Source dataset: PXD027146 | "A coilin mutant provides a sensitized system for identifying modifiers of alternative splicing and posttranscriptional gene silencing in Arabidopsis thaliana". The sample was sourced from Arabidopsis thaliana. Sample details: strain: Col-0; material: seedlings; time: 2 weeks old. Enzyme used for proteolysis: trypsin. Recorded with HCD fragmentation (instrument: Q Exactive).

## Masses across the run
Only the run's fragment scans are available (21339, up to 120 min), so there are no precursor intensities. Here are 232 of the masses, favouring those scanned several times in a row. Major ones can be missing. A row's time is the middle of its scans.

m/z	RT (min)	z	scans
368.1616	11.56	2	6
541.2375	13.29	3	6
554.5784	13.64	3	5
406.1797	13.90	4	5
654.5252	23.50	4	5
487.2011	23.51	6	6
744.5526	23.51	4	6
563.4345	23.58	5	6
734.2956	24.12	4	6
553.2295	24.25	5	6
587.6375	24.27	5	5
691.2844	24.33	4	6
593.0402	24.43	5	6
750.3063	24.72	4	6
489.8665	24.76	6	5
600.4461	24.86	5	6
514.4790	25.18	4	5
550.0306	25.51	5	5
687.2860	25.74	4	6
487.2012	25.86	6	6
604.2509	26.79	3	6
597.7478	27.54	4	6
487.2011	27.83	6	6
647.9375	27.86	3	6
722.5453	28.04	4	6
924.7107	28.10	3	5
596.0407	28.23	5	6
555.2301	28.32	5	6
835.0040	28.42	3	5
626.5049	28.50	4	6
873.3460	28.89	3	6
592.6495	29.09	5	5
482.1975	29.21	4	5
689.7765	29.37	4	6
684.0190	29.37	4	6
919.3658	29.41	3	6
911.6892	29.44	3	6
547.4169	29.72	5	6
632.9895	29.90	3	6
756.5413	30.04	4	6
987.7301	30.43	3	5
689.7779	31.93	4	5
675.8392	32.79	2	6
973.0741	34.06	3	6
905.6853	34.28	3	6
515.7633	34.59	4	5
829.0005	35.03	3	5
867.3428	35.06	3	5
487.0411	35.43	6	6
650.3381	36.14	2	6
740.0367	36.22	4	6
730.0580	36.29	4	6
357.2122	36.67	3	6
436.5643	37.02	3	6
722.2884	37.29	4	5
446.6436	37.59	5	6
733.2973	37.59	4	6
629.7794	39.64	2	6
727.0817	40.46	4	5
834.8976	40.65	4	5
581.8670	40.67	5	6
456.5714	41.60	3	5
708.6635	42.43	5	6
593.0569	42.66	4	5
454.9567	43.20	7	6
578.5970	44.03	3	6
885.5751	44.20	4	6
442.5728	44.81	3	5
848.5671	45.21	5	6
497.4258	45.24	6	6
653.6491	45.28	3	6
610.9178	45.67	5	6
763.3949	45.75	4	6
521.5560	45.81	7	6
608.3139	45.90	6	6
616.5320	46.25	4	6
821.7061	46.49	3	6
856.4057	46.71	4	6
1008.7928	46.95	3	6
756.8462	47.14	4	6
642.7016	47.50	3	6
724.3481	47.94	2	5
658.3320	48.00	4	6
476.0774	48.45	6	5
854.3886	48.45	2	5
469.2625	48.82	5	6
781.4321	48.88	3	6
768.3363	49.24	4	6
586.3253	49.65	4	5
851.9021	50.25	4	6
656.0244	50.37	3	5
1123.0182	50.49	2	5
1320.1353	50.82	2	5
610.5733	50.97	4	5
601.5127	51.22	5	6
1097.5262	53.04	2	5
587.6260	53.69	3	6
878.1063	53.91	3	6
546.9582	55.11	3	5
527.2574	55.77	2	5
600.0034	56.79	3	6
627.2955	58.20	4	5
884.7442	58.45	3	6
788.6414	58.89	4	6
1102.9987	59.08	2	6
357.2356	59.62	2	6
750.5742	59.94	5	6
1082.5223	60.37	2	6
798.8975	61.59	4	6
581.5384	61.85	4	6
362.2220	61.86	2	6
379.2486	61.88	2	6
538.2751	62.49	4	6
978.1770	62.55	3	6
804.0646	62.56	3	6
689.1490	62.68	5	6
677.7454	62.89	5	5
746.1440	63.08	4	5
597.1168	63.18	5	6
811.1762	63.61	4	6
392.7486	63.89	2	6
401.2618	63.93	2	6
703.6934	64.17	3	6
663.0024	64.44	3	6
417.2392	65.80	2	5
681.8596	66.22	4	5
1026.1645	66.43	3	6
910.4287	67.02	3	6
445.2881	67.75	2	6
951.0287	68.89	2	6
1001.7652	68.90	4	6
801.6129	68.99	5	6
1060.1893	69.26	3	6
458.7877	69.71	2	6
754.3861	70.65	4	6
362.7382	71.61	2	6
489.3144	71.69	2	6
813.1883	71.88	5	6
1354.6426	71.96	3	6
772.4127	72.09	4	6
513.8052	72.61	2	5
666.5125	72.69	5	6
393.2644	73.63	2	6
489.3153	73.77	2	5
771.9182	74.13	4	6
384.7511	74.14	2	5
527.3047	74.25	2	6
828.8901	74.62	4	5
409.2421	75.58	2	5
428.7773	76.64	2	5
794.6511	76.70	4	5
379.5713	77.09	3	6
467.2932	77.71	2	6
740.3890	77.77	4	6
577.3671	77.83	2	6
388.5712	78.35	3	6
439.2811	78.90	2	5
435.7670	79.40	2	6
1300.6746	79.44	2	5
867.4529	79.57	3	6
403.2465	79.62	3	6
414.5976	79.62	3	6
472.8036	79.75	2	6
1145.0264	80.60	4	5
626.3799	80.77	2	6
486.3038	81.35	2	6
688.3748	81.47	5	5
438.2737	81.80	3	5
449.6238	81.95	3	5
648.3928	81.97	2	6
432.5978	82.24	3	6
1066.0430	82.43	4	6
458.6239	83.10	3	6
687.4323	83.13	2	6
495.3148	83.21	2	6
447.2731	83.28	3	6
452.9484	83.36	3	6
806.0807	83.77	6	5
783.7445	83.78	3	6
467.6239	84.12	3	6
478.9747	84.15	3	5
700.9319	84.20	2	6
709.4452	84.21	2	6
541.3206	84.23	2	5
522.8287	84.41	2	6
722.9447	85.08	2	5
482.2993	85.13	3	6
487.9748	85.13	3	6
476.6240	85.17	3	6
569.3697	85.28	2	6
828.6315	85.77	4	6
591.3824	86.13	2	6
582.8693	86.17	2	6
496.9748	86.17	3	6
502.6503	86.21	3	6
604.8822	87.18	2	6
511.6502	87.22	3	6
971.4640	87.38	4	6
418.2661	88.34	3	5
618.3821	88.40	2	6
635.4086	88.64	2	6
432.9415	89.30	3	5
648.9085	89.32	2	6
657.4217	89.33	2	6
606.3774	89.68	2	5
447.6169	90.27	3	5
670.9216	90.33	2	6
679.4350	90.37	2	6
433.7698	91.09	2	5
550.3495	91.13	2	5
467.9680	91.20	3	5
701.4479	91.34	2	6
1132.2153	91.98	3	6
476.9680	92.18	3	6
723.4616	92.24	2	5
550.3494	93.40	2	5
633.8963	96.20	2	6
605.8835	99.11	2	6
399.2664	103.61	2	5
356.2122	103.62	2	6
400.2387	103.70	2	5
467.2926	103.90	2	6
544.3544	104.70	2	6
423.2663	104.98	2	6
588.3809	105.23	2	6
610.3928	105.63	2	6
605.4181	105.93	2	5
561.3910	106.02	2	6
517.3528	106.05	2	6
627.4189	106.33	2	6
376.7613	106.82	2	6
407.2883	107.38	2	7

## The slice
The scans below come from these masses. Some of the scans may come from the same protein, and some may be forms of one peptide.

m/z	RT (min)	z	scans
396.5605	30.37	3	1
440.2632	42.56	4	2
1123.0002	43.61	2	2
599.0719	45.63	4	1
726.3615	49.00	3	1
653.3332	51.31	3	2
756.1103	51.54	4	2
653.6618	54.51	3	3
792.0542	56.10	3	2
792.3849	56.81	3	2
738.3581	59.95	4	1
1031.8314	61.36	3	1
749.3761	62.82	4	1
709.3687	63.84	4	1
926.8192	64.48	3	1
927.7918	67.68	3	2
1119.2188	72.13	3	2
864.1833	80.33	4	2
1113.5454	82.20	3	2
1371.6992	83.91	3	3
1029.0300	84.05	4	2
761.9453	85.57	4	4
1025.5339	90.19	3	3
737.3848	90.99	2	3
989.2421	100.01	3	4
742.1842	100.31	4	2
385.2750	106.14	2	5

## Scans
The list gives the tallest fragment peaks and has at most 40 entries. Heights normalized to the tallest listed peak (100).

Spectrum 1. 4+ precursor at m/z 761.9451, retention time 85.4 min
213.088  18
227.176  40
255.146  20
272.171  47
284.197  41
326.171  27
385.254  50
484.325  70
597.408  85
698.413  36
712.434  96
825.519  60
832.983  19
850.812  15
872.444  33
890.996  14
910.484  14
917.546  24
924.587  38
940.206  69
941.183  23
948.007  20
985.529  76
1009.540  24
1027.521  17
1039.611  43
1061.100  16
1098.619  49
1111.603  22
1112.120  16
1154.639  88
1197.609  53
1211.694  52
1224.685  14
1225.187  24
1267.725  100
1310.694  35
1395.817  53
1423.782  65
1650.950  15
Shortlist:
1) LIGLVTSREEIPDLLKLDDVIDLVIPR | very high
From: Delta-1-pyrroline-5-carboxylate synthase A (P5CSA, P54887) (or a close relative)
Assignments:
213.088  18 "int(PD)"
227.176  40 "b2"
255.146  20 "y2-NH3"
272.171  47 "y2"
284.197  41 "b3"
326.171  27 "int(IPD)"
385.254  50 "y3"
484.325  70 "y4"
597.408  85 "none"
698.413  36 "y12 2+"
712.434  96 "y6"
825.519  60 "y7"
832.983  19 "none"
850.812  15 "none"
872.444  33 "none"
890.996  14 "none"
910.484  14 "none"
917.546  24 "y16 2+"
924.587  38 "y8"
940.206  69 "y25 3+"
941.183  23 "none"
948.007  20 "none"
985.529  76 "none"
1009.540  24 "none"
1027.521  17 "none"
1039.611  43 "y9"
1061.100  16 "b19 2+"
1098.619  49 "b10"
1111.603  22 "none"
1112.120  16 "none"
1154.639  88 "y10"
1197.609  53 "none"
1211.694  52 "b11"
1224.685  14 "b22 2+"
1225.187  24 "b22 2+ M+1"
1267.725  100 "y11"
1310.694  35 "none"
1395.817  53 "y12"
1423.782  65 "b13"
1650.950  15 "none"

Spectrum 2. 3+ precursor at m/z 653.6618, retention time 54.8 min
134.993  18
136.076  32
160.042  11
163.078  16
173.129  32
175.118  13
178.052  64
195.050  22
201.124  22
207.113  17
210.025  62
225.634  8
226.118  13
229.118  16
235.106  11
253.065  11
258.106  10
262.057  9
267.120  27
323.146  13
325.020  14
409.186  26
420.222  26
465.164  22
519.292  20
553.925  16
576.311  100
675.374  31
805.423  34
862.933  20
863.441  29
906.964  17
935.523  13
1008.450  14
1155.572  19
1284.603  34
Shortlist:
1) FSDGFRFGLGAEVGVSTGR | high
From: Delta-1-pyrroline-5-carboxylate synthase A (P5CSA, P54887)
Assignments:
134.993  18 "none"
136.076  32 "none"
160.042  11 "none"
163.078  16 "none"
173.129  32 "none"
175.118  13 "y1"
178.052  64 "none"
195.050  22 "none"
201.124  22 "none"
207.113  17 "a2"
210.025  62 "none"
225.634  8 "none"
226.118  13 "none"
229.118  16 "none"
235.106  11 "b2"
253.065  11 "none"
258.106  10 "int(GAE)"
262.057  9 "none"
267.120  27 "none"
323.146  13 "none"
325.020  14 "none"
409.186  26 "none"
420.222  26 "y4"
465.164  22 "none"
519.292  20 "y5"
553.925  16 "none"
576.311  100 "y6"
675.374  31 "y7"
805.423  34 "y16 2+"
862.933  20 "y17 2+"
863.441  29 "y17 2+ M+1"
906.964  17 "none"
935.523  13 "none"
1008.450  14 "none"
1155.572  19 "b11"
1284.603  34 "b12"

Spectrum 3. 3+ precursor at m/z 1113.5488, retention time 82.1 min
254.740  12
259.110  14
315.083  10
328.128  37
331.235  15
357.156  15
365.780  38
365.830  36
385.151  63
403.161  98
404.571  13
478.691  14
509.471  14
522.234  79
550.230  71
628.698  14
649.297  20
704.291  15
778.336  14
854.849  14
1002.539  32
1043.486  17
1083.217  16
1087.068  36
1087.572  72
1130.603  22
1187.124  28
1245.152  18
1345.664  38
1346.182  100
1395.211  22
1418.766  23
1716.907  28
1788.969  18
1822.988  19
Shortlist:
1) (pyro)-QFSGFVSDDSIGEQAAALDSSLKGTAWANAIAK | high
From: hypothetical protein (AXX17_At1g17890, A0A178W6J0)
Assignments:
254.740  12 "none"
259.110  14 "b2"
315.083  10 "none"
328.128  37 "b3-H2O"
331.235  15 "y3"
357.156  15 "none"
365.780  38 "none"
365.830  36 "none"
385.151  63 "b4-H2O"
403.161  98 "b4"
404.571  13 "none"
478.691  14 "none"
509.471  14 "none"
522.234  79 "a5"
550.230  71 "b5"
628.698  14 "none"
649.297  20 "b6"
704.291  15 "none"
778.336  14 "none"
854.849  14 "none"
1002.539  32 "y10"
1043.486  17 "none"
1083.217  16 "none"
1087.068  36 "y22 2+"
1087.572  72 "y22 2+ M+1"
1130.603  22 "none"
1187.124  28 "y24 2+"
1245.152  18 "none"
1345.664  38 "y27 2+"
1346.182  100 "none"
1395.211  22 "y28 2+"
1418.766  23 "none"
1716.907  28 "none"
1788.969  18 "none"
1822.988  19 "none"

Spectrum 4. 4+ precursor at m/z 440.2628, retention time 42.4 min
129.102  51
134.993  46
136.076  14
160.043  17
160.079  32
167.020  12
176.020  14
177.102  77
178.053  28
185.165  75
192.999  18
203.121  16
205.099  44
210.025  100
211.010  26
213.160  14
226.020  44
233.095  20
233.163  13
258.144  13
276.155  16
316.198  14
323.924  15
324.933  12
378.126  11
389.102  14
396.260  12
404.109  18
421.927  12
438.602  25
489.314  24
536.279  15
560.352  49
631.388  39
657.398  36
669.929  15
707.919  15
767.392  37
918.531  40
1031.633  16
Shortlist:
1) LVMTPGKISSLAASVRK | very high
From: Delta-1-pyrroline-5-carboxylate synthase A (P5CSA, P54887)
Assignments:
129.102  51 "y1-H2O"
134.993  46 "none"
136.076  14 "none"
160.043  17 "none"
160.079  32 "none"
167.020  12 "none"
176.020  14 "none"
177.102  77 "none"
178.053  28 "none"
185.165  75 "a2"
192.999  18 "none"
203.121  16 "none"
205.099  44 "none"
210.025  100 "none"
211.010  26 "none"
213.160  14 "b2"
226.020  44 "none"
233.095  20 "none"
233.163  13 "none"
258.144  13 "int(ASV)"
276.155  16 "none"
316.198  14 "y6 2+"
323.924  15 "none"
324.933  12 "none"
378.126  11 "none"
389.102  14 "none"
396.260  12 "int(PGKI)"
404.109  18 "none"
421.927  12 "none"
438.602  25 "y13 3+"
489.314  24 "y4"
536.279  15 "none"
560.352  49 "y5"
631.388  39 "y6"
657.398  36 "y13 2+"
669.929  15 "none"
707.919  15 "y14 2+"
767.392  37 "none"
918.531  40 "y9"
1031.633  16 "none"

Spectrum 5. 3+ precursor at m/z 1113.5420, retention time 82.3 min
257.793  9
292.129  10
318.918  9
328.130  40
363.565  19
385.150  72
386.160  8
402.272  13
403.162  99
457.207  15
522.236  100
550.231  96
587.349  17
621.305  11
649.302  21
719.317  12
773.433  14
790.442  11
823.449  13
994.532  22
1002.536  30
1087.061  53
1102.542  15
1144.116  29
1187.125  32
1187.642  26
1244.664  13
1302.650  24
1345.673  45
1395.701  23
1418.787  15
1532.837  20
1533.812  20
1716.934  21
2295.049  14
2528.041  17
The same precursor as scan 3 and at about the same time. Recurring here: scan 3's b4, b5, b6, y10, y22 2+, y24 2+ and y27 2+.
Shortlist:
1) (pyro)-QFSGFVSDDSIGEQAAALDSSLKGTAWANAIAK | high
From: hypothetical protein (AXX17_At1g17890, A0A178W6J0)
Assignments:
257.793  9 "none"
292.129  10 "int(FSG)"
318.918  9 "none"
328.130  40 "b3-H2O"
363.565  19 "none"
385.150  72 "b4-H2O"
386.160  8 "none"
402.272  13 "y4"
403.162  99 "b4"
457.207  15 "none"
522.236  100 "a5"
550.231  96 "b5"
587.349  17 "y6"
621.305  11 "a6"
649.302  21 "b6"
719.317  12 "none"
773.433  14 "y7"
790.442  11 "none"
823.449  13 "y16 2+"
994.532  22 "none"
1002.536  30 "y10"
1087.061  53 "y22 2+"
1102.542  15 "none"
1144.116  29 "none"
1187.125  32 "y24 2+"
1187.642  26 "none"
1244.664  13 "none"
1302.650  24 "none"
1345.673  45 "y27 2+"
1395.701  23 "none"
1418.787  15 "none"
1532.837  20 "none"
1533.812  20 "none"
1716.934  21 "y17"
2295.049  14 "none"
2528.041  17 "none"

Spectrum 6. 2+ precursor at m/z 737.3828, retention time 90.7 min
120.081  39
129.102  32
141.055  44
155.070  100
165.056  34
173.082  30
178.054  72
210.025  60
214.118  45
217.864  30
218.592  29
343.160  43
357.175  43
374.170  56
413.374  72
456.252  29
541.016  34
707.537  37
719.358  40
Shortlist:
1) VNEIWLPFELDV | high
From: hypothetical protein (AXX17_At1g17890, A0A178W6J0)
Assignments:
120.081  39 "immonium F"
129.102  32 "none"
141.055  44 "none"
155.070  100 "none"
165.056  34 "none"
173.082  30 "none"
178.054  72 "none"
210.025  60 "none"
214.118  45 "b2"
217.864  30 "none"
218.592  29 "none"
343.160  43 "b3"
357.175  43 "int(NEI)"
374.170  56 "int(PFE)"
413.374  72 "none"
456.252  29 "b4"
541.016  34 "none"
707.537  37 "none"
719.358  40 "y6"

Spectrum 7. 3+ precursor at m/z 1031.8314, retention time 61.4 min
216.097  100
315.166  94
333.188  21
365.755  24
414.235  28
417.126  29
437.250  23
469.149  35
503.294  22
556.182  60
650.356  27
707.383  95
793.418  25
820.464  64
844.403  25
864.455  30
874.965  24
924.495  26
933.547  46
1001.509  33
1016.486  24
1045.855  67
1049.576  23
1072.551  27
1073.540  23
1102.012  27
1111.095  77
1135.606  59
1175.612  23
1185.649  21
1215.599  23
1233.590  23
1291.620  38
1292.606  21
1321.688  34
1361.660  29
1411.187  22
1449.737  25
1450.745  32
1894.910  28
Shortlist:
1) C(pyrocam)PGGNSSTEPYIVAHNQLLAHAAAVDVYR | very low
From: Myrosinase 1 (TGG1, P37702), if the peptide is right
Assignments:
216.097  100 "none"
315.166  94 "none"
333.188  21 "none"
365.755  24 "none"
414.235  28 "none"
417.126  29 "none"
437.250  23 "y3"
469.149  35 "b5"
503.294  22 "none"
556.182  60 "b6"
650.356  27 "none"
707.383  95 "none"
793.418  25 "y7"
820.464  64 "none"
844.403  25 "none"
864.455  30 "y8"
874.965  24 "y16 2+"
924.495  26 "y17 2+"
933.547  46 "none"
1001.509  33 "y9"
1016.486  24 "none"
1045.855  67 "none"
1049.576  23 "none"
1072.551  27 "y10"
1073.540  23 "none"
1102.012  27 "none"
1111.095  77 "y20 2+"
1135.606  59 "none"
1175.612  23 "y21 2+"
1185.649  21 "none"
1215.599  23 "none"
1233.590  23 "none"
1291.620  38 "none"
1292.606  21 "none"
1321.688  34 "none"
1361.660  29 "none"
1411.187  22 "none"
1449.737  25 "none"
1450.745  32 "none"
1894.910  28 "none"

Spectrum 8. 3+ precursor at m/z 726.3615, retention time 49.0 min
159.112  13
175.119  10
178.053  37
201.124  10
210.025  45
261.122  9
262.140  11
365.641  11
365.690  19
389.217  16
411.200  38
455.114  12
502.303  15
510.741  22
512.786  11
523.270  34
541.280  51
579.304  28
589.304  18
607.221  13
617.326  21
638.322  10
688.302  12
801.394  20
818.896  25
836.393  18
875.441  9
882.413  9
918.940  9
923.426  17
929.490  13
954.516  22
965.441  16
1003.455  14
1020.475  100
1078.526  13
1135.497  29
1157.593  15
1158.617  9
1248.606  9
Shortlist:
1) C(pyrocam)GVKLPYKIDPSTNC(cam)NSIK | moderate
From: Non-specific lipid-transfer protein 10 (LTP10, Q9LZV9), if the peptide is right
Assignments:
159.112  13 "none"
175.119  10 "none"
178.053  37 "none"
201.124  10 "int(SI)"
210.025  45 "none"
261.122  9 "int(PY)"
262.140  11 "b5-H2O 2+"
365.641  11 "none"
365.690  19 "none"
389.217  16 "int(PYK)"
411.200  38 "none"
455.114  12 "none"
502.303  15 "int(KLPY)"
510.741  22 "y9 2+"
512.786  11 "b9-H2O 2+"
523.270  34 "b5-H2O"
541.280  51 "b5"
579.304  28 "b10 2+"
589.304  18 "none"
607.221  13 "none"
617.326  21 "int(PYKID)"
638.322  10 "b6"
688.302  12 "none"
801.394  20 "b7"
818.896  25 "y14 2+"
836.393  18 "y7"
875.441  9 "y15 2+"
882.413  9 "none"
918.940  9 "none"
923.426  17 "y8"
929.490  13 "b8"
954.516  22 "none"
965.441  16 "none"
1003.455  14 "y9-NH3"
1020.475  100 "y9"
1078.526  13 "none"
1135.497  29 "y10"
1157.593  15 "b10"
1158.617  9 "none"
1248.606  9 "y11"

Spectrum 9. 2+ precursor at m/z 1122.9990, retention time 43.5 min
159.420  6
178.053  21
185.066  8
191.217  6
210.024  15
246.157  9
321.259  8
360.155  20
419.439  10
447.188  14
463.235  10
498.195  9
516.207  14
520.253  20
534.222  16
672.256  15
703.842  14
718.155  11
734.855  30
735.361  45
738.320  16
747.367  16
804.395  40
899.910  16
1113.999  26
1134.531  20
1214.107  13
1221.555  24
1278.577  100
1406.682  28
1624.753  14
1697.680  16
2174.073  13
Shortlist:
1) (pyro)-QFTSSSSMKGSC(cam)GIGGGIGGGSSR | high
From: Keratin, type I cytoskeletal 16 (KRT16, P08779, Homo sapiens) (or a close relative), a common contaminant
Assignments:
159.420  6 "none"
178.053  21 "none"
185.066  8 "none"
191.217  6 "none"
210.024  15 "none"
246.157  9 "none"
321.259  8 "none"
360.155  20 "b3"
419.439  10 "none"
447.188  14 "b4"
463.235  10 "none"
498.195  9 "none"
516.207  14 "b5-H2O"
520.253  20 "y6"
534.222  16 "b5"
672.256  15 "none"
703.842  14 "y16 2+"
718.155  11 "none"
734.855  30 "none"
735.361  45 "none"
738.320  16 "none"
747.367  16 "y9"
804.395  40 "y10"
899.910  16 "y20 2+"
1113.999  26 "prec-H2O 2+"
1134.531  20 "y13"
1214.107  13 "none"
1221.555  24 "y14"
1278.577  100 "y15"
1406.682  28 "y16"
1624.753  14 "y18"
1697.680  16 "none"
2174.073  13 "none"

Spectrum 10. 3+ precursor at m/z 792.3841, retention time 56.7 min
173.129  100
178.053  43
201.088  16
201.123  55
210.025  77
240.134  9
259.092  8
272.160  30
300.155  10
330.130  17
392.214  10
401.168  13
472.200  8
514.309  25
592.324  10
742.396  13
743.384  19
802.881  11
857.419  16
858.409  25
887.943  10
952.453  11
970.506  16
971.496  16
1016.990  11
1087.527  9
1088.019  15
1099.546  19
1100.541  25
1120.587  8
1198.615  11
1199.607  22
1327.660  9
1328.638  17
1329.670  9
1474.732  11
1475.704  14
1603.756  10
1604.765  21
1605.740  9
Shortlist:
1) SLAAEEAVEFEVEIDNN(deam)NRPK | moderate
2) SLAAEEAVEFEVEIDN(deam)NNRPK | very low
From: Cold shock protein 2 (CSP2, Q41188)
Assignments (top candidate):
173.129  100 "a2"
178.053  43 "none"
201.088  16 "int(AE)"
201.123  55 "b2"
210.025  77 "none"
240.134  9 "none"
259.092  8 "int(EE)"
272.160  30 "b3"
300.155  10 "int(EAV)"
330.130  17 "int(AEE)"
392.214  10 "none"
401.168  13 "int(AAEE)"
472.200  8 "none"
514.309  25 "y4"
592.324  10 "none"
742.396  13 "none"
743.384  19 "y6"
802.881  11 "y13 2+"
857.419  16 "none"
858.409  25 "y7"
887.943  10 "y15 2+"
952.453  11 "y16 2+"
970.506  16 "none"
971.496  16 "y8"
1016.990  11 "y17 2+"
1087.527  9 "none"
1088.019  15 "y19 2+"
1099.546  19 "none"
1100.541  25 "y9"
1120.587  8 "none"
1198.615  11 "none"
1199.607  22 "y10"
1327.660  9 "none"
1328.638  17 "y11"
1329.670  9 "none"
1474.732  11 "none"
1475.704  14 "y12"
1603.756  10 "none"
1604.765  21 "y13"
1605.740  9 "none"

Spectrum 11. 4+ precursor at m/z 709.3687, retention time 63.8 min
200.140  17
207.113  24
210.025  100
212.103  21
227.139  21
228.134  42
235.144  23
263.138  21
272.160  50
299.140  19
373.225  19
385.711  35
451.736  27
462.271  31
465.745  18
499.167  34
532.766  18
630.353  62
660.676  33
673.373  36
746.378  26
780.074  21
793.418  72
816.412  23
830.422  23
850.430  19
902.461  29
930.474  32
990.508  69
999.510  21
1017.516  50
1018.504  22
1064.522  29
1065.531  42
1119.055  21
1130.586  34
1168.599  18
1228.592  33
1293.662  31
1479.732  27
Shortlist:
1) SAIVQVDAAPFKQWYLSHYGVELGR | high
From: Small ribosomal subunit protein eS8z (RPS8A, Q93VG5)
Assignments:
200.140  17 "int(VQ-CO)"
207.113  24 "none"
210.025  100 "none"
212.103  21 "none"
227.139  21 "none"
228.134  42 "int(VQ)"
235.144  23 "none"
263.138  21 "none"
272.160  50 "b3"
299.140  19 "none"
373.225  19 "int(PFK)"
385.711  35 "none"
451.736  27 "none"
462.271  31 "none"
465.745  18 "y8 2+"
499.167  34 "none"
532.766  18 "none"
630.353  62 "y6"
660.676  33 "y16 3+"
673.373  36 "none"
746.378  26 "y19 3+"
780.074  21 "none"
793.418  72 "y7"
816.412  23 "none"
830.422  23 "none"
850.430  19 "none"
902.461  29 "none"
930.474  32 "y8"
990.508  69 "y16 2+"
999.510  21 "y9-H2O"
1017.516  50 "y9"
1018.504  22 "none"
1064.522  29 "none"
1065.531  42 "none"
1119.055  21 "y19 2+"
1130.586  34 "y10"
1168.599  18 "y20 2+"
1228.592  33 "none"
1293.662  31 "y11"
1479.732  27 "y12"

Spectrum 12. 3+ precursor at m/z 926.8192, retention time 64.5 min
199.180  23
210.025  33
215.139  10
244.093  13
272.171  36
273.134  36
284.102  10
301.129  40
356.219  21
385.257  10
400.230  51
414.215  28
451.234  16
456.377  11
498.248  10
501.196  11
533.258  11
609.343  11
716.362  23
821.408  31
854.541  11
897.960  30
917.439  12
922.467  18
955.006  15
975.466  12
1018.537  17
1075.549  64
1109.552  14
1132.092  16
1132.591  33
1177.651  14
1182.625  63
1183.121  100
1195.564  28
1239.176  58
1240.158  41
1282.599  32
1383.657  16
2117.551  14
Shortlist:
1) NWITINQLYTVPTRGYALGTDAPGR via the M+1 peak | high
From: Myrosinase 1 (TGG1, P37702)
Assignments:
199.180  23 "none"
210.025  33 "none"
215.139  10 "int(IT)"
244.093  13 "none"
272.171  36 "none"
273.134  36 "a2"
284.102  10 "b2-NH3"
301.129  40 "b2"
356.219  21 "none"
385.257  10 "none"
400.230  51 "y4"
414.215  28 "b3"
451.234  16 "none"
456.377  11 "none"
498.248  10 "none"
501.196  11 "none"
533.258  11 "none"
609.343  11 "none"
716.362  23 "y14 2+"
821.408  31 "none"
854.541  11 "none"
897.960  30 "y17 2+"
917.439  12 "none"
922.467  18 "none"
955.006  15 "none"
975.466  12 "none"
1018.537  17 "y19 2+"
1075.549  64 "y20 2+"
1109.552  14 "none"
1132.092  16 "b20 2+"
1132.591  33 "b20 2+ M+1"
1177.651  14 "none"
1182.625  63 "y22 2+"
1183.121  100 "y22 2+ M+1"
1195.564  28 "none"
1239.176  58 "y23 2+"
1240.158  41 "none"
1282.599  32 "none"
1383.657  16 "none"
2117.551  14 "none"

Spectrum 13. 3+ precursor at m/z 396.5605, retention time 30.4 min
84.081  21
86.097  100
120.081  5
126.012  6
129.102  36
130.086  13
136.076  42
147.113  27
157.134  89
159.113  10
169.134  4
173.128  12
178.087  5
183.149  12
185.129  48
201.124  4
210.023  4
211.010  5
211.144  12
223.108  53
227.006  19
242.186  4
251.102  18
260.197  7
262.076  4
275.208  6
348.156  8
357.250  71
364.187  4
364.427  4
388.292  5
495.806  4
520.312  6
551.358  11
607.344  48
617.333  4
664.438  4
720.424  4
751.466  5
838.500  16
Shortlist:
1) VSYSSIYLKK | very high
From: Non-specific lipid-transfer protein 10 (LTP10, Q9LZV9)
Assignments:
84.081  21 "immonium K-NH3"
86.097  100 "immonium L/I"
120.081  5 "none"
126.012  6 "none"
129.102  36 "y1-H2O"
130.086  13 "y1-NH3"
136.076  42 "immonium Y"
147.113  27 "y1"
157.134  89 "none"
159.113  10 "a2"
169.134  4 "none"
173.128  12 "none"
178.087  5 "none"
183.149  12 "none"
185.129  48 "none"
201.124  4 "none"
210.023  4 "none"
211.010  5 "none"
211.144  12 "none"
223.108  53 "none"
227.006  19 "none"
242.186  4 "none"
251.102  18 "none"
260.197  7 "none"
262.076  4 "none"
275.208  6 "y2"
348.156  8 "none"
357.250  71 "none"
364.187  4 "int(SIY)"
364.427  4 "none"
388.292  5 "y3"
495.806  4 "none"
520.312  6 "none"
551.358  11 "y4"
607.344  48 "none"
617.333  4 "none"
664.438  4 "y5"
720.424  4 "none"
751.466  5 "y6"
838.500  16 "y7"

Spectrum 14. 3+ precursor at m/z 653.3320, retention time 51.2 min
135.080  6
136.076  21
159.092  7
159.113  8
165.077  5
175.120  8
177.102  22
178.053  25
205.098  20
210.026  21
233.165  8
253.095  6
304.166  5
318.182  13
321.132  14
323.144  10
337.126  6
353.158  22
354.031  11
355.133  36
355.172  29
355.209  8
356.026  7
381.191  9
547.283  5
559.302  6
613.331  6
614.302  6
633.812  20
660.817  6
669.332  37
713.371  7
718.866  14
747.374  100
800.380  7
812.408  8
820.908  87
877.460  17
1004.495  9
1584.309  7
Shortlist:
1) GFIFGVASSAYQVEGGRGR | high
From: Myrosinase 1 (TGG1, P37702)
Assignments:
135.080  6 "none"
136.076  21 "immonium Y"
159.092  7 "none"
159.113  8 "none"
165.077  5 "none"
175.120  8 "y1"
177.102  22 "a2"
178.053  25 "none"
205.098  20 "b2"
210.026  21 "none"
233.165  8 "none"
253.095  6 "none"
304.166  5 "int(FGV)"
318.182  13 "b3"
321.132  14 "none"
323.144  10 "none"
337.126  6 "none"
353.158  22 "none"
354.031  11 "none"
355.133  36 "none"
355.172  29 "none"
355.209  8 "none"
356.026  7 "none"
381.191  9 "none"
547.283  5 "none"
559.302  6 "none"
613.331  6 "none"
614.302  6 "y6-NH3"
633.812  20 "y12 2+"
660.817  6 "y13-NH3 2+"
669.332  37 "y13 2+"
713.371  7 "y7-NH3"
718.866  14 "y14 2+"
747.374  100 "y15 2+"
800.380  7 "none"
812.408  8 "y16-NH3 2+"
820.908  87 "y16 2+"
877.460  17 "y17 2+"
1004.495  9 "y9-NH3"
1584.309  7 "none"

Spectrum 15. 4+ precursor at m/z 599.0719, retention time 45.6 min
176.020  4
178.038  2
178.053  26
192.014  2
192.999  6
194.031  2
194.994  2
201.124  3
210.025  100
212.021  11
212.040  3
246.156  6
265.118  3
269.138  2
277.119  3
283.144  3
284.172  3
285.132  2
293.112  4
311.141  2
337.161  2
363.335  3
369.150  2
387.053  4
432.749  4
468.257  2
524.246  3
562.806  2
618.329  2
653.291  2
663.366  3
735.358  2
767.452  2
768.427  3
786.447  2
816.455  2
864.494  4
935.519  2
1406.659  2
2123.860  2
Shortlist:
1) (ac)-AYEPMKPTKAGLEAPLEQIHK | high
From: Small ribosomal subunit protein uS10y (RPS20B, Q9STY6)
Assignments:
176.020  4 "none"
178.038  2 "none"
178.053  26 "none"
192.014  2 "none"
192.999  6 "none"
194.031  2 "none"
194.994  2 "none"
201.124  3 "none"
210.025  100 "none"
212.021  11 "none"
212.040  3 "none"
246.156  6 "none"
265.118  3 "none"
269.138  2 "none"
277.119  3 "b2"
283.144  3 "none"
284.172  3 "y2"
285.132  2 "none"
293.112  4 "none"
311.141  2 "none"
337.161  2 "none"
363.335  3 "none"
369.150  2 "none"
387.053  4 "none"
432.749  4 "y7 2+"
468.257  2 "none"
524.246  3 "none"
562.806  2 "none"
618.329  2 "none"
653.291  2 "none"
663.366  3 "y18 3+"
735.358  2 "none"
767.452  2 "y6"
768.427  3 "none"
786.447  2 "none"
816.455  2 "y15 2+"
864.494  4 "y7"
935.519  2 "y8"
1406.659  2 "none"
2123.860  2 "none"

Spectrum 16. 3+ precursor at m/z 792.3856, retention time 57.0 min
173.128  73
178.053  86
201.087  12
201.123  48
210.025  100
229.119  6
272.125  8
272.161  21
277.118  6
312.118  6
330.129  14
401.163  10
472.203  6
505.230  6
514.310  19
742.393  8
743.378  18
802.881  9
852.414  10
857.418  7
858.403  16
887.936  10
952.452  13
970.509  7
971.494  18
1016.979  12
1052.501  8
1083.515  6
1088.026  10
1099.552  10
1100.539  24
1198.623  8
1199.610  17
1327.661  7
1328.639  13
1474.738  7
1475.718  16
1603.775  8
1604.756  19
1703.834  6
Shortlist:
1) SLAAEEAVEFEVEIDNN(deam)NRPK | high
2) SLAAEEAVEFEVEIDN(deam)NNRPK | very low
From: Cold shock protein 2 (CSP2, Q41188)
Assignments (top candidate):
173.128  73 "a2"
178.053  86 "none"
201.087  12 "int(AE)"
201.123  48 "b2"
210.025  100 "none"
229.119  6 "int(VE)"
272.125  8 "int(AAE)"
272.161  21 "b3"
277.118  6 "int(EF)"
312.118  6 "int(AEE-H2O)"
330.129  14 "int(AEE)"
401.163  10 "none"
472.203  6 "int(EIDN)"
505.230  6 "int(VEFE)"
514.310  19 "y4"
742.393  8 "none"
743.378  18 "y6"
802.881  9 "y13 2+"
852.414  10 "y14 2+"
857.418  7 "none"
858.403  16 "y7"
887.936  10 "y15 2+"
952.452  13 "y16 2+"
970.509  7 "none"
971.494  18 "y8"
1016.979  12 "y17 2+"
1052.501  8 "y18 2+"
1083.515  6 "y9-NH3"
1088.026  10 "y19 2+"
1099.552  10 "none"
1100.539  24 "y9"
1198.623  8 "none"
1199.610  17 "y10"
1327.661  7 "none"
1328.639  13 "y11"
1474.738  7 "none"
1475.718  16 "y12"
1603.775  8 "none"
1604.756  19 "y13"
1703.834  6 "y14"

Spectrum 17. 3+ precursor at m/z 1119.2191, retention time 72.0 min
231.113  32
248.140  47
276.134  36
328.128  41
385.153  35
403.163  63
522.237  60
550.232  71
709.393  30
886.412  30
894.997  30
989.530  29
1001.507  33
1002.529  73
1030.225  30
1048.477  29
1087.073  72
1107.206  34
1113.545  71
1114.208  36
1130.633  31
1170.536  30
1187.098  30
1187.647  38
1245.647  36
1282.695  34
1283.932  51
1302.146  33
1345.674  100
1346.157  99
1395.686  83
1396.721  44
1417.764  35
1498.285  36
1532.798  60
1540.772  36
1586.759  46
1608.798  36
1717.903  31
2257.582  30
Compared with scan 3, this peptide measures about 17.01 Da heavier. The peaks in common include that scan's y10, y22 2+ and y27 2+.
Shortlist:
1) QFSGFVSDDSIGEQAAALDSSLKGTAWANAIAK | high
From: hypothetical protein (AXX17_At1g17890, A0A178W6J0)
Assignments:
231.113  32 "none"
248.140  47 "a2"
276.134  36 "b2"
328.128  41 "none"
385.153  35 "none"
403.163  63 "b4-NH3"
522.237  60 "none"
550.232  71 "b5-NH3"
709.393  30 "y14 2+"
886.412  30 "none"
894.997  30 "none"
989.530  29 "none"
1001.507  33 "none"
1002.529  73 "y10"
1030.225  30 "none"
1048.477  29 "none"
1087.073  72 "y22 2+"
1107.206  34 "none"
1113.545  71 "prec-NH3 3+"
1114.208  36 "none"
1130.633  31 "y11"
1170.536  30 "none"
1187.098  30 "none"
1187.647  38 "none"
1245.647  36 "none"
1282.695  34 "none"
1283.932  51 "none"
1302.146  33 "y26 2+"
1345.674  100 "y27 2+"
1346.157  99 "none"
1395.686  83 "none"
1396.721  44 "none"
1417.764  35 "y14"
1498.285  36 "none"
1532.798  60 "y15"
1540.772  36 "y31 2+"
1586.759  46 "none"
1608.798  36 "none"
1717.903  31 "none"
2257.582  30 "none"

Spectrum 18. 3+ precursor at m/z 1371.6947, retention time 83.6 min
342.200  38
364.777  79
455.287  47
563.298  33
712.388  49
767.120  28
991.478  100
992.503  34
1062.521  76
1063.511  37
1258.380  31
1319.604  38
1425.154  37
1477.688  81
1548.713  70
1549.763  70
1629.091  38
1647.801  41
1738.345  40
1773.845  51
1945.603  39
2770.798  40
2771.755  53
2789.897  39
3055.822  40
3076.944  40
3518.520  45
Shortlist:
1) ILLDIADALEANVTTIKAENELDVASAQEAGLEESMVAR | low
From: Delta-1-pyrroline-5-carboxylate synthase A (P5CSA, P54887), if the peptide is right
Assignments:
342.200  38 "int(LLD)"
364.777  79 "none"
455.287  47 "b4"
563.298  33 "y5"
712.388  49 "none"
767.120  28 "none"
991.478  100 "y9"
992.503  34 "none"
1062.521  76 "y10"
1063.511  37 "none"
1258.380  31 "none"
1319.604  38 "y12"
1425.154  37 "none"
1477.688  81 "y14"
1548.713  70 "y15"
1549.763  70 "none"
1629.091  38 "none"
1647.801  41 "y16"
1738.345  40 "none"
1773.845  51 "none"
1945.603  39 "none"
2770.798  40 "none"
2771.755  53 "none"
2789.897  39 "none"
3055.822  40 "none"
3076.944  40 "none"
3518.520  45 "none"

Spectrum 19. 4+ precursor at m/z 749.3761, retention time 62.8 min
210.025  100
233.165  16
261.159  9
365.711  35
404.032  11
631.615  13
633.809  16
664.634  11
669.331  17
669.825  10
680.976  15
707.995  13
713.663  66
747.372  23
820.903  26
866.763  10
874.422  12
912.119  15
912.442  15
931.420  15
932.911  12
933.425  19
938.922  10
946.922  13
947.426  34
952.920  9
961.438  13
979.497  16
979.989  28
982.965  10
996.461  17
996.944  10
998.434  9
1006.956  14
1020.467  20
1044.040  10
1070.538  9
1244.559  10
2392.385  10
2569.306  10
Relative to scan 14, the neutral mass is about 1036.50 Da heavier. The peaks in common include scan 14's y12 2+, y13 2+, y15 2+ and y16 2+.
Shortlist:
1) LFNSGNFEKGFIFGVASSAYQVEGGRGR | low
From: Myrosinase 1 (TGG1, P37702), if the peptide is right
Assignments:
210.025  100 "none"
233.165  16 "a2"
261.159  9 "b2"
365.711  35 "none"
404.032  11 "none"
631.615  13 "none"
633.809  16 "y12 2+"
664.634  11 "none"
669.331  17 "y13 2+"
669.825  10 "none"
680.976  15 "none"
707.995  13 "none"
713.663  66 "none"
747.372  23 "y15 2+"
820.903  26 "y16 2+"
866.763  10 "none"
874.422  12 "none"
912.119  15 "y26 3+"
912.442  15 "none"
931.420  15 "none"
932.911  12 "none"
933.425  19 "none"
938.922  10 "none"
946.922  13 "none"
947.426  34 "none"
952.920  9 "none"
961.438  13 "none"
979.497  16 "y19 2+"
979.989  28 "none"
982.965  10 "none"
996.461  17 "none"
996.944  10 "none"
998.434  9 "none"
1006.956  14 "none"
1020.467  20 "b9-NH3"
1044.040  10 "none"
1070.538  9 "none"
1244.559  10 "none"
2392.385  10 "none"
2569.306  10 "none"

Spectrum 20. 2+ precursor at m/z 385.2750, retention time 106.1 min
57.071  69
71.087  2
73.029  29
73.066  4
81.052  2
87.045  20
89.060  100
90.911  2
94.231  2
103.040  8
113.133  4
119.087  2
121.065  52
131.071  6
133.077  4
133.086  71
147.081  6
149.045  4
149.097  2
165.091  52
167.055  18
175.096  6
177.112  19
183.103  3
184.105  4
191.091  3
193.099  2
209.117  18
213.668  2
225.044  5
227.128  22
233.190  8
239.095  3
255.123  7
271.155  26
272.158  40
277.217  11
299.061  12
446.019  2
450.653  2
Shortlist: no confident match

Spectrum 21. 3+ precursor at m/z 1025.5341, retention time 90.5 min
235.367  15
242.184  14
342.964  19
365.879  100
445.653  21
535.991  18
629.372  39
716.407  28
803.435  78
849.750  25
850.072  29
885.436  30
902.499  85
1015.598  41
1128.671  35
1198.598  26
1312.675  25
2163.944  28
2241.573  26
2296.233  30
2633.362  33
Shortlist:
1) LGALC(cam)EQLAELNSDGFEVILVSSGAVGLGR | low
2) LGAIC(cam)EQLAELNSDGFEVILVSSGAVGLGR | low
From: Delta-1-pyrroline-5-carboxylate synthase A (P5CSA, P54887) (or a close relative)
Assignments (top candidate):
235.367  15 "none"
242.184  14 "none"
342.964  19 "none"
365.879  100 "none"
445.653  21 "none"
535.991  18 "none"
629.372  39 "y7"
716.407  28 "y8"
803.435  78 "y9"
849.750  25 "none"
850.072  29 "none"
885.436  30 "b8"
902.499  85 "y10"
1015.598  41 "y11"
1128.671  35 "y12"
1198.598  26 "b11"
1312.675  25 "b12"
2163.944  28 "none"
2241.573  26 "none"
2296.233  30 "none"
2633.362  33 "none"

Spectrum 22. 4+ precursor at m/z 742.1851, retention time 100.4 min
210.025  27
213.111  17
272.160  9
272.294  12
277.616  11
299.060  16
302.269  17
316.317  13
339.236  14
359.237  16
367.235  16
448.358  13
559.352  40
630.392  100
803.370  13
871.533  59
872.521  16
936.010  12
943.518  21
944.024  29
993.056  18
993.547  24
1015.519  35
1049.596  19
Shortlist:
1) TSSPLGVLLIVFESRPDALVQIASLAIR | low
2) TSSPIGVLLIVFESRPDALVQIASLAIR | low
From: Delta-1-pyrroline-5-carboxylate synthase A (P5CSA, P54887) (or a close relative)
Assignments (top candidate):
210.025  27 "none"
213.111  17 "none"
272.160  9 "int(IAS)"
272.294  12 "none"
277.616  11 "none"
299.060  16 "none"
302.269  17 "none"
316.317  13 "none"
339.236  14 "none"
359.237  16 "y3"
367.235  16 "none"
448.358  13 "none"
559.352  40 "y5"
630.392  100 "y6"
803.370  13 "none"
871.533  59 "y8"
872.521  16 "none"
936.010  12 "none"
943.518  21 "y17 2+"
944.024  29 "y17 2+ M+1"
993.056  18 "y18 2+"
993.547  24 "none"
1015.519  35 "none"
1049.596  19 "y19 2+"

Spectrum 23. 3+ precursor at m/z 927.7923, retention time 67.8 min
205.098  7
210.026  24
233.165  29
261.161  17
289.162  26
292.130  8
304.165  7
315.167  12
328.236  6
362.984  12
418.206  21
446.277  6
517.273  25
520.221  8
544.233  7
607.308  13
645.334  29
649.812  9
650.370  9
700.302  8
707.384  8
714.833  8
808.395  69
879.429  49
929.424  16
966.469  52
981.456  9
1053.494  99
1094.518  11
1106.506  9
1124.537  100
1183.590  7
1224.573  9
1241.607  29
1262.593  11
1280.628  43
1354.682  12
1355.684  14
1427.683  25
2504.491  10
Shortlist:
1) LFNSGNFEKGFIFGVASSAYQVEGGR | very high
From: Myrosinase 1 (TGG1, P37702)
Assignments:
205.098  7 "int(GF)"
210.026  24 "none"
233.165  29 "a2"
261.161  17 "b2"
289.162  26 "y3"
292.130  8 "int(YQ)"
304.165  7 "int(FGV)"
315.167  12 "int(EKG)"
328.236  6 "none"
362.984  12 "none"
418.206  21 "y4"
446.277  6 "int(KGFI)"
517.273  25 "y5"
520.221  8 "none"
544.233  7 "none"
607.308  13 "none"
645.334  29 "y6"
649.812  9 "none"
650.370  9 "none"
700.302  8 "none"
707.384  8 "none"
714.833  8 "none"
808.395  69 "y7"
879.429  49 "y8"
929.424  16 "none"
966.469  52 "y9"
981.456  9 "none"
1053.494  99 "y10"
1094.518  11 "b10"
1106.506  9 "none"
1124.537  100 "y11"
1183.590  7 "none"
1224.573  9 "b11-NH3"
1241.607  29 "b11"
1262.593  11 "none"
1280.628  43 "y13"
1354.682  12 "b12"
1355.684  14 "b12 M+1"
1427.683  25 "y14"
2504.491  10 "none"

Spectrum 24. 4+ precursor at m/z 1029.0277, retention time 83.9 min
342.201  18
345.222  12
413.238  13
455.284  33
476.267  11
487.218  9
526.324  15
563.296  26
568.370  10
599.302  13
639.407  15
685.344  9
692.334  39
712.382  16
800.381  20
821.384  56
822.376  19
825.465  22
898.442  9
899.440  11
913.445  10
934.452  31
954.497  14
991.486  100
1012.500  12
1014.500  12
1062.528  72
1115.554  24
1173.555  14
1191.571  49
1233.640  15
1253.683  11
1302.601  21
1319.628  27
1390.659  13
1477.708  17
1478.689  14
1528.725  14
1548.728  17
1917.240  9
Shortlist:
1) ILLDIADALEANVTTIKAENELDVASAQEAGLEESMVAR | high
From: Delta-1-pyrroline-5-carboxylate synthase A (P5CSA, P54887)
Assignments:
342.201  18 "int(LLD)"
345.222  12 "y3"
413.238  13 "int(LDIA)"
455.284  33 "b4"
476.267  11 "y4"
487.218  9 "none"
526.324  15 "none"
563.296  26 "y5"
568.370  10 "b5"
599.302  13 "none"
639.407  15 "b6"
685.344  9 "none"
692.334  39 "y6"
712.382  16 "none"
800.381  20 "none"
821.384  56 "y7"
822.376  19 "none"
825.465  22 "b8"
898.442  9 "none"
899.440  11 "none"
913.445  10 "none"
934.452  31 "y8"
954.497  14 "none"
991.486  100 "y9"
1012.500  12 "none"
1014.500  12 "none"
1062.528  72 "y10"
1115.554  24 "none"
1173.555  14 "y11-H2O"
1191.571  49 "y11"
1233.640  15 "b23 2+"
1253.683  11 "none"
1302.601  21 "y12-NH3"
1319.628  27 "y12"
1390.659  13 "y13"
1477.708  17 "y14"
1478.689  14 "none"
1528.725  14 "none"
1548.728  17 "y15"
1917.240  9 "none"

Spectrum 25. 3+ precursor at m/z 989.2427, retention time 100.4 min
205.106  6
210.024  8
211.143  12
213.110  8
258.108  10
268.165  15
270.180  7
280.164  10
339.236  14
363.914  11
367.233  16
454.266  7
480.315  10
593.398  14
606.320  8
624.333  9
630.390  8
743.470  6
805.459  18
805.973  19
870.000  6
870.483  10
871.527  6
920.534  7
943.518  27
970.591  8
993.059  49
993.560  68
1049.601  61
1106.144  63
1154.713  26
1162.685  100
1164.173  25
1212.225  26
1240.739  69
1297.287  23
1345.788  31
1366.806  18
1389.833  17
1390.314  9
Shortlist:
1) TSSPLGVLLIVFESRPDALVQIASLAIR | low
2) TSSPIGVLLIVFESRPDALVQIASLAIR | low
From: Delta-1-pyrroline-5-carboxylate synthase A (P5CSA, P54887) (or a close relative)
Assignments (top candidate):
205.106  6 "none"
210.024  8 "none"
211.143  12 "int(PL)"
213.110  8 "none"
258.108  10 "b3-H2O"
268.165  15 "int(PLG)"
270.180  7 "int(LGV)"
280.164  10 "none"
339.236  14 "none"
363.914  11 "none"
367.233  16 "int(PLGV)"
454.266  7 "none"
480.315  10 "int(PLGVL)"
593.398  14 "int(PLGVLL)"
606.320  8 "none"
624.333  9 "b7-H2O"
630.390  8 "y6"
743.470  6 "y7"
805.459  18 "y15 2+"
805.973  19 "none"
870.000  6 "y16 2+"
870.483  10 "none"
871.527  6 "y8"
920.534  7 "none"
943.518  27 "y17 2+"
970.591  8 "y9"
993.059  49 "y18 2+"
993.560  68 "y18 2+ M+1"
1049.601  61 "y19 2+"
1106.144  63 "y20 2+"
1154.713  26 "y11"
1162.685  100 "y21 2+"
1164.173  25 "none"
1212.225  26 "y22 2+"
1240.739  69 "y23 2+"
1297.287  23 "y24 2+"
1345.788  31 "y25 2+"
1366.806  18 "y13"
1389.833  17 "none"
1390.314  9 "none"

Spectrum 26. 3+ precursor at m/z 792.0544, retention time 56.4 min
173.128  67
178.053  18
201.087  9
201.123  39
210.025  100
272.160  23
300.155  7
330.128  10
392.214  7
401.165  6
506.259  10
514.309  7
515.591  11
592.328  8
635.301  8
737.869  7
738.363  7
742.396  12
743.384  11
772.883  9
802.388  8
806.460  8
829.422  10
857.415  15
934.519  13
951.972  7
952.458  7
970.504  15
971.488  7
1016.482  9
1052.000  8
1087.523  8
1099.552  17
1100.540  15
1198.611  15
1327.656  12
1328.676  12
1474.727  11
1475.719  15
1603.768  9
Against scan 16, the neutral mass is about 0.99 Da lighter. Shared peaks include scan 16's b2, b3 and y4. Shifted by that mass: scan 16's y6 to 742.396, y7 to 857.415, y8 to 970.504, y9 to 1099.552, y10 to 1198.611.
Shortlist:
1) SLAAEEAVEFEVEIDNNNRPK | very high
From: Cold shock protein 2 (CSP2, Q41188)
Assignments:
173.128  67 "a2"
178.053  18 "none"
201.087  9 "int(AE)"
201.123  39 "b2"
210.025  100 "none"
272.160  23 "b3"
300.155  7 "int(EAV)"
330.128  10 "int(AEE)"
392.214  7 "none"
401.165  6 "int(AAEE)"
506.259  10 "none"
514.309  7 "y4"
515.591  11 "none"
592.328  8 "none"
635.301  8 "none"
737.869  7 "y12 2+"
738.363  7 "none"
742.396  12 "y6"
743.384  11 "none"
772.883  9 "none"
802.388  8 "y13 2+"
806.460  8 "none"
829.422  10 "none"
857.415  15 "y7"
934.519  13 "none"
951.972  7 "none"
952.458  7 "none"
970.504  15 "y8"
971.488  7 "none"
1016.482  9 "y17 2+"
1052.000  8 "y18 2+"
1087.523  8 "y19 2+"
1099.552  17 "y9"
1100.540  15 "none"
1198.611  15 "y10"
1327.656  12 "y11"
1328.676  12 "none"
1474.727  11 "y12"
1475.719  15 "y12 M+1"
1603.768  9 "y13"

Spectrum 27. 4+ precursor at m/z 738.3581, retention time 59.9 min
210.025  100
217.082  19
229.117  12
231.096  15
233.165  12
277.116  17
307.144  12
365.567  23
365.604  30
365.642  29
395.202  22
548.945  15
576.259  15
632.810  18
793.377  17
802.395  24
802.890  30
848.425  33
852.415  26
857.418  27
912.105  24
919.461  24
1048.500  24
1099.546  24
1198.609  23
Relative to scan 26, the neutral mass is about 576.26 Da heavier. Shared peaks include that scan's y7, y9, y10 and y13 2+. Moved by the same mass: that scan's b3 to 848.425 (b8 here).
Shortlist:
1) SEGFRSLAAEEAVEFEVEIDNNNRPK | high
From: Cold shock protein 2 (CSP2, Q41188)
Assignments:
210.025  100 "none"
217.082  19 "b2"
229.117  12 "none"
231.096  15 "none"
233.165  12 "none"
277.116  17 "none"
307.144  12 "none"
365.567  23 "none"
365.604  30 "none"
365.642  29 "none"
395.202  22 "none"
548.945  15 "none"
576.259  15 "none"
632.810  18 "none"
793.377  17 "y13-H2O 2+"
802.395  24 "y13 2+"
802.890  30 "y13 2+ M+1"
848.425  33 "b8"
852.415  26 "none"
857.418  27 "y7"
912.105  24 "y24 3+"
919.461  24 "b9"
1048.500  24 "b10"
1099.546  24 "y9"
1198.609  23 "y10"

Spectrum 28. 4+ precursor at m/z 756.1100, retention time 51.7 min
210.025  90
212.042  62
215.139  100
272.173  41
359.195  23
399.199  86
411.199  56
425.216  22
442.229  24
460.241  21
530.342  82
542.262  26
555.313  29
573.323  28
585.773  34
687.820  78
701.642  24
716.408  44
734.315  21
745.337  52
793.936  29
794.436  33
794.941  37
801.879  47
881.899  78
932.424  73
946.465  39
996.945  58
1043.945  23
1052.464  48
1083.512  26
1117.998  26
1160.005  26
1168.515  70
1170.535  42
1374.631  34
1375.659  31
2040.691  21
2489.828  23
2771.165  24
Shortlist:
1) TLISSAITNQETC(cam)LDGFSHDDADKQVR | very high
From: Pectinesterase/pectinesterase inhibitor 3 (PME3, O49006)
Assignments:
210.025  90 "none"
212.042  62 "none"
215.139  100 "b2"
272.173  41 "none"
359.195  23 "int(ISSA)"
399.199  86 "none"
411.199  56 "none"
425.216  22 "none"
442.229  24 "none"
460.241  21 "none"
530.342  82 "y4"
542.262  26 "y9 2+"
555.313  29 "b6-H2O"
573.323  28 "b6"
585.773  34 "y10 2+"
687.820  78 "y12 2+"
701.642  24 "none"
716.408  44 "y6"
734.315  21 "none"
745.337  52 "y13 2+"
793.936  29 "none"
794.436  33 "none"
794.941  37 "none"
801.879  47 "y14 2+"
881.899  78 "y15 2+"
932.424  73 "y16 2+"
946.465  39 "y8"
996.945  58 "y17 2+"
1043.945  23 "none"
1052.464  48 "y18-NH3 2+"
1083.512  26 "y9"
1117.998  26 "y19 2+"
1160.005  26 "y20-NH3 2+"
1168.515  70 "y20 2+"
1170.535  42 "y10"
1374.631  34 "y12"
1375.659  31 "none"
2040.691  21 "none"
2489.828  23 "none"
2771.165  24 "none"

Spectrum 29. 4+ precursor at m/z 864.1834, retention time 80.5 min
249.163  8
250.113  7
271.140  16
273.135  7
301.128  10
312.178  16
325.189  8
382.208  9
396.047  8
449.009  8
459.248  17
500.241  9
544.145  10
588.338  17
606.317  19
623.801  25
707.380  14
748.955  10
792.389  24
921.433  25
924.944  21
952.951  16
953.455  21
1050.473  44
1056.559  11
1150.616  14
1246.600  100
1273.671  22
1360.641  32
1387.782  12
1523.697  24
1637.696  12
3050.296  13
Shortlist:
1) GVNWTSIRPVYIYGPLNYNPVEEWFFHR | high
From: Chloroplast stem-loop binding protein of 41 kDa b, chloroplastic (CSP41B, Q9SA52)
Assignments:
249.163  8 "none"
250.113  7 "none"
271.140  16 "b3"
273.135  7 "int(NW-CO)"
301.128  10 "int(NW)"
312.178  16 "y2"
325.189  8 "int(PLN)"
382.208  9 "int(GPLN)"
396.047  8 "none"
449.009  8 "none"
459.248  17 "y3"
500.241  9 "none"
544.145  10 "none"
588.338  17 "none"
606.317  19 "y4"
623.801  25 "y9 2+"
707.380  14 "none"
748.955  10 "none"
792.389  24 "y5"
921.433  25 "y6"
924.944  21 "none"
952.951  16 "y15 2+"
953.455  21 "y15 2+ M+1"
1050.473  44 "y7"
1056.559  11 "none"
1150.616  14 "none"
1246.600  100 "y9"
1273.671  22 "b11"
1360.641  32 "y10"
1387.782  12 "none"
1523.697  24 "y11"
1637.696  12 "none"
3050.296  13 "none"

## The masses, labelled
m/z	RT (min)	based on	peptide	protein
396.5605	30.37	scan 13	VSYSSIYLKK	LTP10
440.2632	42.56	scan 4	LVMTPGKISSLAASVRK	P5CSA
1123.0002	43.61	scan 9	(pyro)-QFTSSSSMKGSC(cam)GIGGGIGGGSSR	KRT16 of Homo sapiens (or a close relative), a contaminant
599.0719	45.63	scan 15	(ac)-AYEPMKPTKAGLEAPLEQIHK	RPS20B
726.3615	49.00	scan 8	C(pyrocam)GVKLPYKIDPSTNC(cam)NSIK (uncertain)	LTP10, if the peptide is right
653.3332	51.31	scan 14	GFIFGVASSAYQVEGGRGR	TGG1
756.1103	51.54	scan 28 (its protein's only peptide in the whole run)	TLISSAITNQETC(cam)LDGFSHDDADKQVR	PME3 (rests on one peptide)
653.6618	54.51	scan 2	FSDGFRFGLGAEVGVSTGR	P5CSA
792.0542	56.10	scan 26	SLAAEEAVEFEVEIDNNNRPK	CSP2
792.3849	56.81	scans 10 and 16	SLAAEEAVEFEVEIDNN(deam)NRPK (site uncertain)	CSP2
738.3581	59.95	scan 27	SEGFRSLAAEEAVEFEVEIDNNNRPK	CSP2
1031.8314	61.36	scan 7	C(pyrocam)PGGNSSTEPYIVAHNQLLAHAAAVDVYR (only a guess)	TGG1, if the peptide is right
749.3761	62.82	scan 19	LFNSGNFEKGFIFGVASSAYQVEGGRGR (uncertain)	TGG1, if the peptide is right
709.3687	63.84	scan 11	SAIVQVDAAPFKQWYLSHYGVELGR	RPS8A
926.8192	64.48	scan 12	NWITINQLYTVPTRGYALGTDAPGR via the M+1 peak	TGG1
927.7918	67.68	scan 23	LFNSGNFEKGFIFGVASSAYQVEGGR	TGG1
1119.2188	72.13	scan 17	QFSGFVSDDSIGEQAAALDSSLKGTAWANAIAK	hypothetical protein (A0A178W6J0)
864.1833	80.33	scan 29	GVNWTSIRPVYIYGPLNYNPVEEWFFHR	CSP41B
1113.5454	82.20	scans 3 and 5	(pyro)-QFSGFVSDDSIGEQAAALDSSLKGTAWANAIAK	hypothetical protein (A0A178W6J0)
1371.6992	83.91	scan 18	ILLDIADALEANVTTIKAENELDVASAQEAGLEESMVAR (uncertain)	P5CSA, if the peptide is right
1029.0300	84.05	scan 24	ILLDIADALEANVTTIKAENELDVASAQEAGLEESMVAR	P5CSA
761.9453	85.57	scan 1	LIGLVTSREEIPDLLKLDDVIDLVIPR	P5CSA (or a close relative)
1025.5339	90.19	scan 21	LGALC(cam)EQLAELNSDGFEVILVSSGAVGLGR (I or L uncertain)	P5CSA (or a close relative)
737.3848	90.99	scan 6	VNEIWLPFELDV	hypothetical protein (A0A178W6J0)
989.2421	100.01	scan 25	TSSPLGVLLIVFESRPDALVQIASLAIR (I or L uncertain)	P5CSA (or a close relative)
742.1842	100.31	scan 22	TSSPLGVLLIVFESRPDALVQIASLAIR (I or L uncertain)	P5CSA (or a close relative)
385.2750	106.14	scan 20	unknown	-

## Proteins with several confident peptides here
- Scans 1, 2, 4, 21, 22, 24 and 25: 6 peptides of Delta-1-pyrroline-5-carboxylate synthase A (P5CSA, P54887). These scans cover residues 38-67, 320-375, 401-428, 464-490 and 656-674 of its 717 residues. 3 of the peptides could also come from a close relative. Scan 18 may belong here too.
- Scans 3, 5, 6 and 17: 2 peptides of hypothetical protein (AXX17_At1g17890, A0A178W6J0). These scans cover residues 161-193 and 221-232 of its 232 residues.
- Scans 10, 16, 26 and 27: 2 peptides of Cold shock protein 2 (CSP2, Q41188). These scans cover residues 45-70 of its 203 residues.
- Scans 12, 14 and 23: 3 peptides of Myrosinase 1 (TGG1, P37702). These scans cover residues 37-64 and 199-223 of its 541 residues. Scans 7 and 19 may belong here too.